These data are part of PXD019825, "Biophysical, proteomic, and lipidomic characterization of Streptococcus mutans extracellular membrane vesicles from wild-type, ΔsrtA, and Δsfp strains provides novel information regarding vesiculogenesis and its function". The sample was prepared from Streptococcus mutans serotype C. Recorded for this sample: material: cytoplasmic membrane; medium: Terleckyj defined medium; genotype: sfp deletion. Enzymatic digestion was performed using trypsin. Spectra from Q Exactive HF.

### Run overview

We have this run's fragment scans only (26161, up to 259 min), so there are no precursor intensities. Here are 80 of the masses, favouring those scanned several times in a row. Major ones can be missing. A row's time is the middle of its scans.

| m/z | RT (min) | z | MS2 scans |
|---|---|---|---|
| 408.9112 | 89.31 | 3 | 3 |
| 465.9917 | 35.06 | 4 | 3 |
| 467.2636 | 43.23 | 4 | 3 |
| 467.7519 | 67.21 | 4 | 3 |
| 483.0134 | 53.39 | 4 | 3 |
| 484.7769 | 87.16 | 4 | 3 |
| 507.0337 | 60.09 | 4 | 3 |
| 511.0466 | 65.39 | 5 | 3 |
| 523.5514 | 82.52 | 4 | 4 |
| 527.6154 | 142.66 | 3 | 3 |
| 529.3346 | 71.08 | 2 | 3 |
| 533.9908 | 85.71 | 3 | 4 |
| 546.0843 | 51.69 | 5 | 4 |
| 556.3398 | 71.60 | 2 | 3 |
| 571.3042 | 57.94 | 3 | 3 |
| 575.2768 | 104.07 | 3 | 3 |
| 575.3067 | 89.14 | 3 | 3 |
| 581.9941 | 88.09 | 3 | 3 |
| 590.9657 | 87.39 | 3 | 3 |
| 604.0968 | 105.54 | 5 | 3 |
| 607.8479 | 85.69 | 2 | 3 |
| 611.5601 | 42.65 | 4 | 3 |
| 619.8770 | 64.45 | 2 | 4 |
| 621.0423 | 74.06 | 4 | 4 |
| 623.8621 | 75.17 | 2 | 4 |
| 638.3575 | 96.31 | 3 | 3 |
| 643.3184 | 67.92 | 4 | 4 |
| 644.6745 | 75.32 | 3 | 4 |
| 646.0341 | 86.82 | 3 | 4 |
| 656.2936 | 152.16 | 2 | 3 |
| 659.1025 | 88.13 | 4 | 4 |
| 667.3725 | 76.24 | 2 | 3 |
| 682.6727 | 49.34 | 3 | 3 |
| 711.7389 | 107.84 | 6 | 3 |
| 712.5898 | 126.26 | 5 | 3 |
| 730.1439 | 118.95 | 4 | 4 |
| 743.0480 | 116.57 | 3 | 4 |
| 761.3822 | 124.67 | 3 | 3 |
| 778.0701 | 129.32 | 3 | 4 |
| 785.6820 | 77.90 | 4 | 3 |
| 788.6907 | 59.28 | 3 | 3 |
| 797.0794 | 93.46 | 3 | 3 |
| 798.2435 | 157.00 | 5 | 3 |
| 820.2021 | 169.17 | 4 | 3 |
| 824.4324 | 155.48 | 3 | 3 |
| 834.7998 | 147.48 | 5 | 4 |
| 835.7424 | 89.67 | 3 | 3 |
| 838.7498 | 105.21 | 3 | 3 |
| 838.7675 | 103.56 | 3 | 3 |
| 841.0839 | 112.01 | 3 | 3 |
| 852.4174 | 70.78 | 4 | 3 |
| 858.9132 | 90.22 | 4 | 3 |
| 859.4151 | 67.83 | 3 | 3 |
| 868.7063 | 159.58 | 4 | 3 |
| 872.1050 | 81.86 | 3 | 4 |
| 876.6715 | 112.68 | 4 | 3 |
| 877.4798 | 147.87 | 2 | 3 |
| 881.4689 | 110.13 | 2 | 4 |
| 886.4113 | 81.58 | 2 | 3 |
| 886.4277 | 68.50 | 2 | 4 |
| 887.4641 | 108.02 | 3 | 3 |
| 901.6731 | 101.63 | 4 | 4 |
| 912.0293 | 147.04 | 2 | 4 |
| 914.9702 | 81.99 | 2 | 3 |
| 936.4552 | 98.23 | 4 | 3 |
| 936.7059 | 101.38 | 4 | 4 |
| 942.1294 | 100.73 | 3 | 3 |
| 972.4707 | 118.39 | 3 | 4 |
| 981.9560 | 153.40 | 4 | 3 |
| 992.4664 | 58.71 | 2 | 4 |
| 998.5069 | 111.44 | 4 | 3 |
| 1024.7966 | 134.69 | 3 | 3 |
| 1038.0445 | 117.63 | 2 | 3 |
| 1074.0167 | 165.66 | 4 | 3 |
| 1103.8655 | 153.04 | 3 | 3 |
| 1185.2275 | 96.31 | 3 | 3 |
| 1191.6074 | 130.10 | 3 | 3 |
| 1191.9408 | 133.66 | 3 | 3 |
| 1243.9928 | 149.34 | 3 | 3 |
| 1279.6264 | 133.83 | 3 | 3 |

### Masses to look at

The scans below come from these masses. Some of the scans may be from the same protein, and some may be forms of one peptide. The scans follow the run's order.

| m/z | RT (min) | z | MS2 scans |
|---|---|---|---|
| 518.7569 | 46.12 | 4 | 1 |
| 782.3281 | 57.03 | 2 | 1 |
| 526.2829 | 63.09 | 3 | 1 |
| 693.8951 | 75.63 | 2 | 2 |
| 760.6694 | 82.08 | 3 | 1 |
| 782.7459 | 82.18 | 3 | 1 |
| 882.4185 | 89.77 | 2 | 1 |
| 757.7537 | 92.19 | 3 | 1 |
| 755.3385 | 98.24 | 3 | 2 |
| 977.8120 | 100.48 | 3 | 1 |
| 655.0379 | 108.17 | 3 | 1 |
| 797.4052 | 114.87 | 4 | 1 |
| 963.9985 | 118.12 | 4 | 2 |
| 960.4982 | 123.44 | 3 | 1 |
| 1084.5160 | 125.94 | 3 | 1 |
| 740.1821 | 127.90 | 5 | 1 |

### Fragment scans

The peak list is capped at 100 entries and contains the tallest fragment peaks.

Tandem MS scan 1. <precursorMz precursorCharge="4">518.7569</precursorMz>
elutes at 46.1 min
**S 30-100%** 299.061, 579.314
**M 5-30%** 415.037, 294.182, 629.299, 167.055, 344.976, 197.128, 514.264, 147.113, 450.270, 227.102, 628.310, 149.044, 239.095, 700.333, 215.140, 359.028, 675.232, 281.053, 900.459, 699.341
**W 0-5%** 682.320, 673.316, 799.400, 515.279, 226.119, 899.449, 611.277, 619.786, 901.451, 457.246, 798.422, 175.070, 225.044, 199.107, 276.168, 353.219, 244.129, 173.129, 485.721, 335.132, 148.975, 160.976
Leading candidate: EIKPEMDSDKTVANGYFK
Assignment confidence: 0.90
Runners-up: none close
Fragment assignments: y1+ (147.113), a2+ (215.140), y2-H2O+ (276.168), y2+ (294.182), b3-H2O+ (353.219), b4-H2O+ (450.270), y3+ (457.246), y4+ (514.264), b5-H2O+ (579.314), y5-NH3+ (611.277), y5+ (628.310), b11-NH3++ (629.299), int PEMDSD (675.232), y6-NH3+ (682.320), y6+ (699.341), y7+ (798.422), y8+ (899.449)

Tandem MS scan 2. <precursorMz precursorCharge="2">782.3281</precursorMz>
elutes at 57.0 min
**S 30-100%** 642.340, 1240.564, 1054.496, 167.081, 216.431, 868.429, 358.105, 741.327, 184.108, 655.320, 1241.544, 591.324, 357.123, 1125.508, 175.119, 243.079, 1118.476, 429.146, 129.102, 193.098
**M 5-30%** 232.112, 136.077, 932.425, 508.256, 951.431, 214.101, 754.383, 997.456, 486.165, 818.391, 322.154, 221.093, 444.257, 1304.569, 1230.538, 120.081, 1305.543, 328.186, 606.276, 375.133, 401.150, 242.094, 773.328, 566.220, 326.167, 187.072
Leading candidate: QMDAGENYFSVM[Oxidation]R
Assignment confidence: 0.99
Runners-up: none close
Fragment assignments: imm F (120.081), imm Y (136.077), y1+ (175.119), a2+ (232.112), b2-H2O+ (242.094), b2-NH3+ (243.079), y2+ (322.154), b3-H2O+ (357.123), b3-NH3+ (358.105), b3+ (375.133), b4-NH3+ (429.146), y4-CH4SO+ (444.257), b5-NH3+ (486.165), y4+ (508.256), y5-CH4SO+ (591.324), y5+ (655.320), y6-CH4SO+ (754.383), precursor-H2O++ (773.328), y6+ (818.391), y7-CH4SO+ (868.429), y7+ (932.425), y9-CH4SO+ (1054.496), y9+ (1118.476), y11-CH4SO+ (1240.564), y11+ (1304.569)

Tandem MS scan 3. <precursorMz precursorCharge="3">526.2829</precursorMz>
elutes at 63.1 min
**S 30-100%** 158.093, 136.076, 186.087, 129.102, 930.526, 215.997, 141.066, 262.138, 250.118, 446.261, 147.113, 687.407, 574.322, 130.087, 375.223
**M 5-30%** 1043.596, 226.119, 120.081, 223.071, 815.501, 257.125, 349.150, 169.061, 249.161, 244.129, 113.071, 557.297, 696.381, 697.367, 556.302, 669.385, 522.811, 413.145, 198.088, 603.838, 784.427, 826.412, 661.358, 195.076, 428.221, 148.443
Leading candidate: NAANYIDKLQALDK
Assignment confidence: 0.99
Runners-up: none close
Fragment assignments: y1-H2O+ (129.102), y1-NH3+ (130.087), imm Y (136.076), y1+ (147.113), a2+ (158.093), b2-NH3+ (169.061), b2+ (186.087), y2-H2O+ (244.129), b3+ (257.125), y2+ (262.138), int ANY (349.150), y3+ (375.223), y4+ (446.261), y5-H2O+ (556.302), y5-NH3+ (557.297), y5+ (574.322), y10++ (603.838), y6-H2O+ (669.385), y6+ (687.407), y12++ (696.381), y7+ (815.501), y8+ (930.526), y9+ (1043.596)

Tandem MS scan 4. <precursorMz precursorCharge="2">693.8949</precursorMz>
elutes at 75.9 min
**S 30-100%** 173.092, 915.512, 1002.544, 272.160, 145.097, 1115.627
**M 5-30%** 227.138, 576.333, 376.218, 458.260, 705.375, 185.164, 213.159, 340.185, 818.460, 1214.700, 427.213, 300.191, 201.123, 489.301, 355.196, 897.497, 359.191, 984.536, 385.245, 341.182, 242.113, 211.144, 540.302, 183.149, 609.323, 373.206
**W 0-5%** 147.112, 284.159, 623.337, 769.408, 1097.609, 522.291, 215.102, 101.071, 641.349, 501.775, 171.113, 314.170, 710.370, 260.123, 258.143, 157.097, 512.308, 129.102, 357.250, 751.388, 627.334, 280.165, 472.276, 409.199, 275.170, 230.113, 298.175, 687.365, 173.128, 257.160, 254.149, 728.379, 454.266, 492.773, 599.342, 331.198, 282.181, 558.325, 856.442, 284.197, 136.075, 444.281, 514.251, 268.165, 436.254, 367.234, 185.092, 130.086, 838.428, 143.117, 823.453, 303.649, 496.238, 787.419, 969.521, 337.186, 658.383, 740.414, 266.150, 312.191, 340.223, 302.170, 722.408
Leading candidate: TAVLSPLESLTQK
Assignment confidence: 0.99
Runners-up: none close
Fragment assignments: imm Q (101.071), y1-H2O+ (129.102), y1-NH3+ (130.086), int AV-CO (143.117), a2+ (145.097), y1+ (147.112), int SP-CO (157.097), int AV (171.113), b2+ (173.092), int LS-CO (173.128), int PL-CO (183.149), int SP (185.092), int VL-CO (185.164), int LS (201.123), int PL (211.144), int VL (213.159), int TQ (230.113), b3-H2O+ (254.149), y2-H2O+ (257.160), y2-NH3+ (258.143), b3+ (272.160), y2+ (275.170), int LSP-H2O (280.165), int VLS-H2O (282.181), int SLT-H2O (284.159), int AVL (284.197), int LSP (298.175), int VLS (300.191), int SLT (302.170), int PLE (340.185), a4+ (357.250), y3-NH3+ (359.191), b4-H2O+ (367.234), y3+ (376.218), b4+ (385.245), a5+ (444.281), b5-H2O+ (454.266), y8++ (458.260), b5+ (472.276), y4+ (489.301), y9-H2O++ (492.773), y9++ (501.775), int PLESL (540.302), y5+ (576.333), y11-NH3++ (599.342), int PLESLT (641.349), y6-H2O+ (687.365), y6+ (705.375), y7+ (818.460), y8-H2O+ (897.497), y8+ (915.512), y9-H2O+ (984.536), y9+ (1002.544), y10-H2O+ (1097.609), y10+ (1115.627), y11+ (1214.700)

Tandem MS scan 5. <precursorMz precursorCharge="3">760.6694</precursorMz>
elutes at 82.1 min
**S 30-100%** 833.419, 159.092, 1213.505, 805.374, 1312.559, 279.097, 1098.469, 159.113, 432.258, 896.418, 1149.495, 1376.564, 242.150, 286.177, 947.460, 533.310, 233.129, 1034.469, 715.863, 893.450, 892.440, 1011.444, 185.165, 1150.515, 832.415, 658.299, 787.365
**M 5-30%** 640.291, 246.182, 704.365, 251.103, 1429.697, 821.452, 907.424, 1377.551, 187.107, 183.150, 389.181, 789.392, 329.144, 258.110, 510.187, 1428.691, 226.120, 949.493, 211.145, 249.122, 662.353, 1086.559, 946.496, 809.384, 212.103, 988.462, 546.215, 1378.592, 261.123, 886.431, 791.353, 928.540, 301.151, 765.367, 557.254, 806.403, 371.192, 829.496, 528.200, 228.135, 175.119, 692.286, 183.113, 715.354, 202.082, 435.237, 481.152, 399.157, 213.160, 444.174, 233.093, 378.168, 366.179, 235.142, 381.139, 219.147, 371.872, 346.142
Leading candidate: IQEADTFVYDSDSM[Oxidation]ETWVK
Assignment confidence: 0.99
Runners-up: none close
Fragment assignments: imm W (159.092), b2+ (242.150), y2+ (246.182), int QEA (329.144), b3+ (371.192), int VYD (378.168), y3+ (432.258), int QEAD (444.174), y4+ (533.310), b5+ (557.254), b6-H2O+ (640.291), b6+ (658.299), y5+ (662.353), b7-H2O+ (787.365), b7+ (805.374), y6+ (809.384), y7-CH4SO+ (832.415), b8-H2O+ (886.431), y7+ (896.418), y8+ (1011.444), y9+ (1098.469), y10+ (1213.505), y11+ (1376.564)
Looks chimeric with: RFIETGEITNSVNFPNMHQTLTAPYR, charge 4, m/z 759.88; its peaks: y1+ (175.119), y3+ (435.237), y7+ (821.452), b7+ (833.419), b8+ (946.496)

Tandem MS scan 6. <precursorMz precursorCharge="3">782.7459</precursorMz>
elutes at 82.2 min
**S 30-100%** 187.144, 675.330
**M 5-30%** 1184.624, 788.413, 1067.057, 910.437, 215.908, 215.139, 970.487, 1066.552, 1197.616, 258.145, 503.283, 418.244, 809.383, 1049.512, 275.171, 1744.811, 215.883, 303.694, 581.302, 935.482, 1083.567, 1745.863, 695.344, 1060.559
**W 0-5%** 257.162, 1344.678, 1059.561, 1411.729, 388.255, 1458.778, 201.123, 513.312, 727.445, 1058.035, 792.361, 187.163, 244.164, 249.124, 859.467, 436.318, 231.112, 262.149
Leading candidate: TISGLVRPSSGEINFLGN[Deamidated]DIQK
Assignment confidence: 0.90
Runners-up: none close
Fragment assignments: a2+ (187.144), int IS (201.123), b2+ (215.139), y2-H2O+ (257.162), y2-NH3+ (258.145), y2+ (275.171), y3+ (388.255), y4+ (503.283), y6+ (675.330), b7+ (727.445), y7+ (788.413), y8+ (935.482), y20-NH3++ (1058.035), y20++ (1066.552), y20++ isotope (1067.057), b12+ (1184.624)

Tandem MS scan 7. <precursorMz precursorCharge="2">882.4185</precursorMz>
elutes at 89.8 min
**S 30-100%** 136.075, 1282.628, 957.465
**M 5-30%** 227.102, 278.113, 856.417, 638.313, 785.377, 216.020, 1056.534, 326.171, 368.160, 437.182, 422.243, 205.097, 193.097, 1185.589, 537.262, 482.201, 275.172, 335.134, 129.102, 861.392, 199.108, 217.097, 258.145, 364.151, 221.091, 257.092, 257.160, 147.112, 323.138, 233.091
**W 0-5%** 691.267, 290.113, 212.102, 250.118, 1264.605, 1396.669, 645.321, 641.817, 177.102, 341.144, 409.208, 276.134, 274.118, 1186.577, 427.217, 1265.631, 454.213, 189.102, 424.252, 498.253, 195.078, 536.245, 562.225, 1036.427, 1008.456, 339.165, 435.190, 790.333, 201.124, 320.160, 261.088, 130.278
Leading candidate: FGYNPEVTAFTDFQK
Assignment confidence: 0.99
Runners-up: none close
Fragment assignments: y1-H2O+ (129.102), imm Y (136.075), y1+ (147.112), a2+ (177.102), int GY-CO (193.097), int PE-CO (199.108), int VT (201.124), b2+ (205.097), int NP (212.102), int GY (221.091), int PE (227.102), int YN-CO (250.118), y2-H2O+ (257.160), y2-NH3+ (258.145), y2+ (275.172), int FQ (276.134), int YN (278.113), int TAF (320.160), int PEV (326.171), int GYN (335.134), int NPE (341.144), int FTD (364.151), b3+ (368.160), y3+ (422.243), int PEVT (427.217), b4+ (482.201), int PEVTA (498.253), y4+ (537.262), b5-NH3+ (562.225), y5+ (638.313), y11++ (641.817), int PEVTAF (645.321), b6-NH3+ (691.267), y6+ (785.377), b7-NH3+ (790.333), y7+ (856.417), y8+ (957.465), y9+ (1056.534), y11+ (1282.628), y12+ (1396.669)

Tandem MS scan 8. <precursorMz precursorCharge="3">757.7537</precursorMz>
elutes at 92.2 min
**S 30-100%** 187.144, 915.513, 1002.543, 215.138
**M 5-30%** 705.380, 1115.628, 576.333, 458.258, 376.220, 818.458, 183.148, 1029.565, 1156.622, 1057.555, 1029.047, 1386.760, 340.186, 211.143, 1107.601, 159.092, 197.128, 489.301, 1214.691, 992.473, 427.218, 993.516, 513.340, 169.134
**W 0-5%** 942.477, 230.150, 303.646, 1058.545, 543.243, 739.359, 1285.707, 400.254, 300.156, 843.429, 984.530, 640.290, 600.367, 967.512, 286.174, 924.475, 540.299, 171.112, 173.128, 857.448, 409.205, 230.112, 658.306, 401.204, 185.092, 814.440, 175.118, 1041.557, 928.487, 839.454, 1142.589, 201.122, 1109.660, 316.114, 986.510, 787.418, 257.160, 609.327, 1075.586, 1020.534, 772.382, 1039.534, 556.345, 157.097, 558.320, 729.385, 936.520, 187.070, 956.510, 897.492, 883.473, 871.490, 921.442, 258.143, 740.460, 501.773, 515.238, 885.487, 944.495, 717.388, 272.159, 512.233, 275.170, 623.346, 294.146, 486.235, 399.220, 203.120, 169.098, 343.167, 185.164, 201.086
Relative to scan 4, the neutral mass is about 884.46 Da heavier. Shared peaks include that scan's y6+, y7+, y8+, y8++, y9+, y9++, y10+ and y11+. Moved by the same mass: scan 4's b2+ to 1057.555 (b11+ here), b3+ to 1156.622 (b12+ here).
Leading candidate: TLADEAGVKTAVLSPLESLTQK
Assignment confidence: 0.99
Runners-up: none close
Fragment assignments: int GV (157.097), int AV (171.112), int LS-CO (173.128), int PL-CO (183.148), int SP (185.092), int AD (187.070), a2+ (187.144), b2-H2O+ (197.128), int EA (201.086), int LS (201.122), int PL (211.143), b2+ (215.138), int TQ (230.112), int KT (230.150), y2-H2O+ (257.160), y2-NH3+ (258.143), int TAV (272.159), y2+ (275.170), b3+ (286.174), int LAD (300.156), int ADE (316.114), int PLE (340.186), y3+ (376.220), int VKTA (400.254), b4+ (401.204), int SPLE (427.218), y8++ (458.258), y4+ (489.301), y9++ (501.773), b5-H2O+ (512.233), int PLESL (540.299), y10++ (558.320), y5+ (576.333), b7-H2O+ (640.290), b7+ (658.306), y6+ (705.380), b8-H2O+ (739.359), y7+ (818.458), b17-H2O++ (839.454), y17++ (871.490), b18-NH3++ (883.473), y8-H2O+ (897.492), y8+ (915.513), y9-H2O+ (984.530), b10+ (986.510), y9+ (1002.543), y20-NH3++ (1020.534), y20++ (1029.047), b11-H2O+ (1039.534), b11+ (1057.555), y10+ (1115.628), b12+ (1156.622), y11+ (1214.691), y13+ (1386.760)

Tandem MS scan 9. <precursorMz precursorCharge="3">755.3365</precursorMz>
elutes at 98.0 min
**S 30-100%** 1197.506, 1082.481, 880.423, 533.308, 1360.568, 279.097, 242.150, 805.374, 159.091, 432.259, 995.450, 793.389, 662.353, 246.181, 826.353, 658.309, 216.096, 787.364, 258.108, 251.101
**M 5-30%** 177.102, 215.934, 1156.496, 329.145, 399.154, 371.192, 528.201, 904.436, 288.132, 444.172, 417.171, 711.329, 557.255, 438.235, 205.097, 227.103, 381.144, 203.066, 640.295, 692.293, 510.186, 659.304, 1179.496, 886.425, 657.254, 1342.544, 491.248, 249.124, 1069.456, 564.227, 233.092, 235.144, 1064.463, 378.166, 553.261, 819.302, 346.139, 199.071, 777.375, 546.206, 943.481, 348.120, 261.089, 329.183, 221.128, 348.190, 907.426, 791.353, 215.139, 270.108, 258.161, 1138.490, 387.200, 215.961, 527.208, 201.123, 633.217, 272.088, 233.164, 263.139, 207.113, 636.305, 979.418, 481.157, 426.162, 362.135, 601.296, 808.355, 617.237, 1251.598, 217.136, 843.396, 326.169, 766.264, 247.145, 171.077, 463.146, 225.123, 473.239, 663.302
Compared with scan 5, the neutral mass is about 16.00 Da lighter. Shared peaks include scan 5's b3+, b5+, b6+, b7+, y2+, y3+, y4+ and y5+. Moved by the same mass: scan 5's y6+ to 793.389, y7+ to 880.423, y8+ to 995.450, y9+ to 1082.481, y10+ to 1197.506.
Leading candidate: IQEADTFVYDSDSMETWVK
Assignment confidence: 0.90
Runners-up: none close
Fragment assignments: imm W (159.091), int DS (203.066), int TF-CO (221.128), b2-NH3+ (225.123), int VY-CO (235.144), b2+ (242.150), y2+ (246.181), int FV (247.145), int TF (249.124), int YD-CO (251.101), int QE (258.108), int ME (261.089), int VY (263.139), int YD (279.097), int TW (288.132), int QEA (329.145), int SME (348.120), int TFV (348.190), int MET (362.135), b3+ (371.192), int VYD (378.166), int TWV (387.200), y3+ (432.259), int QEAD (444.172), int DSME (463.146), int YDSD (481.157), y4+ (533.308), b5+ (557.255), b6-H2O+ (640.295), b6+ (658.309), y5+ (662.353), a7+ (777.375), b7-H2O+ (787.364), y6+ (793.389), b7+ (805.374), y7+ (880.423), b8-H2O+ (886.425), b8+ (904.436), y8+ (995.450), y9-H2O+ (1064.463), y9+ (1082.481), y10-H2O+ (1179.496), y10+ (1197.506), y11+ (1360.568)

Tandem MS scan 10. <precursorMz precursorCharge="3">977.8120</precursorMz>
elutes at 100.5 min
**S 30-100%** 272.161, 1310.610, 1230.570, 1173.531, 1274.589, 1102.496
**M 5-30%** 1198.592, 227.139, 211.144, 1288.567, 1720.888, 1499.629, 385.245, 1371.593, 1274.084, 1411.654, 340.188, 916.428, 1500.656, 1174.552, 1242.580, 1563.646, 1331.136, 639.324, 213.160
Compared with scan 4, the neutral mass is about 1544.64 Da heavier. Shared peaks include that scan's b3+ and b4+. Shifted by that mass, divided by the ion's charge: scan 4's y8++ to 1230.570 (y21++ here), y9++ to 1274.084 (y22++ here).
Leading candidate: TAVLSPLESLTQKQM[Oxidation]DAGENYFSVMR
Assignment confidence: 0.90
Runners-up: none close
Fragment assignments: int PL (211.144), int VL (213.160), b3+ (272.161), int PLE (340.188), b4+ (385.245), y5+ (639.324), y7+ (916.428), y9+ (1102.496), y10+ (1173.531), y21++ (1230.570), y22++ (1274.084), y22++ isotope (1274.589), y11+ (1288.567), y12-CH4SO+ (1371.593), y13+ (1563.646)

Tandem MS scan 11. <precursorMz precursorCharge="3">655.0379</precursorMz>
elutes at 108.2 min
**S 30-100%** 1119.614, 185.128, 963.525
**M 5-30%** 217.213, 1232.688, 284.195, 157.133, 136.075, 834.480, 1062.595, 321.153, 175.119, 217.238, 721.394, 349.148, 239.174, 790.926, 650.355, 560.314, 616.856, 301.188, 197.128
Leading candidate: IAVVGAGYIGVELAEAFKR
Assignment confidence: 0.99
Runners-up: none close
Fragment assignments: imm Y (136.075), a2+ (157.133), y1+ (175.119), b2+ (185.128), b3+ (284.195), int GAGY (349.148), y10++ (560.314), y11++ (616.856), y5+ (650.355), y6+ (721.394), y15++ (790.926), y7+ (834.480), y8+ (963.525), y9+ (1062.595), y10+ (1119.614), y11+ (1232.688)

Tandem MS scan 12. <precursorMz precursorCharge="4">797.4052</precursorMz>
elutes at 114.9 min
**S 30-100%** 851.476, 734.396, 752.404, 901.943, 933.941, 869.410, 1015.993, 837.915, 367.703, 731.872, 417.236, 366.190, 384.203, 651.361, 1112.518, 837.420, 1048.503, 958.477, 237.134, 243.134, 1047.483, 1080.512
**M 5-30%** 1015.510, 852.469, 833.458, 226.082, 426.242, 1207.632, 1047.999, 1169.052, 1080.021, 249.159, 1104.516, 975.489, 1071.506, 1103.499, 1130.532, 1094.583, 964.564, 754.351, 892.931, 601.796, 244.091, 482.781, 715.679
Leading candidate: HVFPGLTVLENLEM[Oxidation]GAFLSNNREENLAR
Assignment confidence: 0.90
Runners-up: none close
Fragment assignments: int EN-H2O (226.082), b2+ (237.134), int LE (243.134), int EN (244.091), y6++ (366.190), b7-H2O++ (367.703), b3+ (384.203), b8-H2O++ (417.236), b8++ (426.242), b9++ (482.781), y10++ (601.796), b6+ (651.361), y12++ (731.872), b7-H2O+ (734.396), b7+ (752.404), b8-H2O+ (833.458), b8+ (851.476), y16-CH4SO++ (901.943), y16++ (933.941), b9+ (964.564)

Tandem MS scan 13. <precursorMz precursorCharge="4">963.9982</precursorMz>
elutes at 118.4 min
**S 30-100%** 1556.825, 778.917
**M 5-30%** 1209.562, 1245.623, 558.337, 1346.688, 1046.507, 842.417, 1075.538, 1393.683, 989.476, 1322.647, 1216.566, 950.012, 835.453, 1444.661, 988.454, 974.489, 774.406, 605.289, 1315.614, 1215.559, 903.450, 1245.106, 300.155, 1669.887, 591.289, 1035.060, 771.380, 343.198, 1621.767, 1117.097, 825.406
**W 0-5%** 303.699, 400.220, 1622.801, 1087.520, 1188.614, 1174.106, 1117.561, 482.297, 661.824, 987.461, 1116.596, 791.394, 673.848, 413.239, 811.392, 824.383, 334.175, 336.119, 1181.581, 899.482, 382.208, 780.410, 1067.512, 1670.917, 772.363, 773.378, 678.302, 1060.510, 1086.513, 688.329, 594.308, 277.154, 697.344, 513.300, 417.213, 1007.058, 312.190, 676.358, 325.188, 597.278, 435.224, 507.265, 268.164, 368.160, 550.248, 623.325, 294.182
Leading candidate: SFVTQHAAFGYLALDYGLTQIPITGLTAESEPSAKR
Assignment confidence: 0.99
Runners-up: none close
Fragment assignments: int YL (277.154), int PIT-H2O (294.182), int ALD (300.155), int PIT (312.190), int LTQ-H2O (325.188), b3+ (334.175), int DYG (336.119), int LTQ (343.198), int FGY (368.160), int GLTQ (400.220), int LALD (413.239), b4-H2O+ (417.213), b4+ (435.224), int PITGL (482.297), y5+ (558.337), b11++ (605.289), y12++ (623.325), b12++ (661.824), y13++ (673.848), b13++ (697.344), b7+ (771.380), y7+ (774.406), y15++ (778.917), b15++ (811.392), y16++ (835.453), b8+ (842.417), y17++ (899.482), y8+ (903.450), y18++ (950.012), y9+ (974.489), b9+ (989.476), y20++ (1035.060), b10+ (1046.507), y10+ (1075.538), y21++ (1116.596), y21++ isotope (1117.097), y22++ (1174.106), y11+ (1188.614), b11+ (1209.562), y12+ (1245.623), b12+ (1322.647), y13+ (1346.688), b13+ (1393.683), y15+ (1556.825), y16+ (1669.887)

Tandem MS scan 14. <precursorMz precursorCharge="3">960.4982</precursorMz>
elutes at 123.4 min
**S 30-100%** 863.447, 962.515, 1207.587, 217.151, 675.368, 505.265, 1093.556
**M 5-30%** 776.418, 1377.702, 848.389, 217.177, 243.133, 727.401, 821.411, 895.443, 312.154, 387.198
Leading candidate: LESLGVQGSNGISIFGLNMVSTGLTQEK
Assignment confidence: 0.90
Runners-up: none close
Fragment assignments: b2+ (243.133), b3-H2O+ (312.154), y4+ (505.265), y6+ (675.368), b7+ (727.401), y7+ (776.418), y8+ (863.447), y9+ (962.515), y10+ (1093.556), y11+ (1207.587), y13+ (1377.702)

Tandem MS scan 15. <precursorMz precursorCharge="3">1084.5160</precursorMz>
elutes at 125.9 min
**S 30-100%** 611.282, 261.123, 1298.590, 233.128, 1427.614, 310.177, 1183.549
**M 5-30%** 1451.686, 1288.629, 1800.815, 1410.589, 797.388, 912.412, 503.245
Leading candidate: LSDWSGKWQSIYPYLEN[Deamidated]GTLDSVWDYK
Assignment confidence: 0.90
Runners-up: none close
Fragment assignments: int YP-CO (233.128), int YP (261.123), y2+ (310.177), y4+ (611.282), y6+ (797.388), y7+ (912.412), y10+ (1183.549), b11+ (1288.629), y11+ (1298.590), y12-NH3+ (1410.589), y12+ (1427.614), b12+ (1451.686), y15+ (1800.815)

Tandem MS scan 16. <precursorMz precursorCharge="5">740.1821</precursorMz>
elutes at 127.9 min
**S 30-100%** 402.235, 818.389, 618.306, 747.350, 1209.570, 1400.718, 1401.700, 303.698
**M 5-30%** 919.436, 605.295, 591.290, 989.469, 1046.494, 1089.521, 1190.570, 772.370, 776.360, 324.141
Relative to scan 13, the neutral mass is about 156.09 Da lighter. Shared peaks include that scan's b9+, b10+, b11+ and b11++. Moved by the same mass: scan 13's y7+ to 618.306 (y6+ here), y8+ to 747.350 (y7+ here), y9+ to 818.389 (y8+ here), y10+ to 919.436 (y9+ here), y12+ to 1089.521 (y11+ here).
Leading candidate: SFVTQHAAFGYLALDYGLTQIPITGLTAESEPSAK
Assignment confidence: 0.90
Runners-up: none close
Fragment assignments: y4+ (402.235), b11++ (605.295), y6+ (618.306), y7+ (747.350), y8+ (818.389), y9+ (919.436), b9+ (989.469), b10+ (1046.494), y11+ (1089.521), y12+ (1190.570), b11+ (1209.570), y14+ (1400.718)

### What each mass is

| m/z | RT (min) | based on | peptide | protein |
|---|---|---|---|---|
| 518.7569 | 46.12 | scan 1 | EIKPEMDSDKTVANGYFK | Zinc ABC transporter substrate-binding protein AdcA (A0AAX1K462) |
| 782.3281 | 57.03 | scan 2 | QMDAGENYFSVM[Oxidation]R | Zinc ABC transporter substrate-binding protein AdcA (A0AAX1K462) |
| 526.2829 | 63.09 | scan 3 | NAANYIDKLQALDK | Zinc ABC transporter substrate-binding protein AdcA (A0AAX1K462) |
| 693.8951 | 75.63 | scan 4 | TAVLSPLESLTQK | Zinc ABC transporter substrate-binding protein AdcA (A0AAX1K462) |
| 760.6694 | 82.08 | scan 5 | IQEADTFVYDSDSM[Oxidation]ETWVK | Zinc ABC transporter substrate-binding protein AdcA (A0AAX1K462) |
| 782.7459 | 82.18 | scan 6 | TISGLVRPSSGEINFLGN[Deamidated]DIQK | livF |
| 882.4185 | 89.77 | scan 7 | FGYNPEVTAFTDFQK | NADH oxidase (Q54453) |
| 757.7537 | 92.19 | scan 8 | TLADEAGVKTAVLSPLESLTQK | Zinc ABC transporter substrate-binding protein AdcA (A0AAX1K462) |
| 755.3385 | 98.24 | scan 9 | IQEADTFVYDSDSMETWVK | Zinc ABC transporter substrate-binding protein AdcA (A0AAX1K462) |
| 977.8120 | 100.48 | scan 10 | TAVLSPLESLTQKQM[Oxidation]DAGENYFSVMR | Zinc ABC transporter substrate-binding protein AdcA (A0AAX1K462) |
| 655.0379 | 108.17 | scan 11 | IAVVGAGYIGVELAEAFKR | NADH oxidase (Q54453) |
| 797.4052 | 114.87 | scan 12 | HVFPGLTVLENLEM[Oxidation]GAFLSNNREENLAR | livF |
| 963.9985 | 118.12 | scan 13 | SFVTQHAAFGYLALDYGLTQIPITGLTAESEPSAKR | Zinc ABC transporter substrate-binding protein AdcA (A0AAX1K462) |
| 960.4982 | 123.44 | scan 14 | LESLGVQGSNGISIFGLNMVSTGLTQEK | NADH oxidase (Q54453) |
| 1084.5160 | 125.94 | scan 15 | LSDWSGKWQSIYPYLEN[Deamidated]GTLDSVWDYK | Zinc ABC transporter substrate-binding protein AdcA (A0AAX1K462) |
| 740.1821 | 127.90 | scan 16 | SFVTQHAAFGYLALDYGLTQIPITGLTAESEPSAK | Zinc ABC transporter substrate-binding protein AdcA (A0AAX1K462) |

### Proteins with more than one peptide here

- Scans 1, 2, 3, 4, 5, 8, 9, 10, 13, 15 and 16: 10 peptides of Zinc ABC transporter substrate-binding protein AdcA (IGS65_001820, A0AAX1K462). These scans cover residues 82-100, 176-189, 202-237, 266-300, 316-333 and 342-368 of its 505 residues.
- Scans 6 and 12: 2 peptides of Branched chain amino acid ABC transporter, ATP-binding protein (livF, Q8DSU4). These scans cover residues 48-69 and 88-115 of its 236 residues.
- Scans 7, 11 and 14: 3 peptides of NADH oxidase (Q54453). These scans cover residues 165-183, 331-358 and 362-376 of its 457 residues.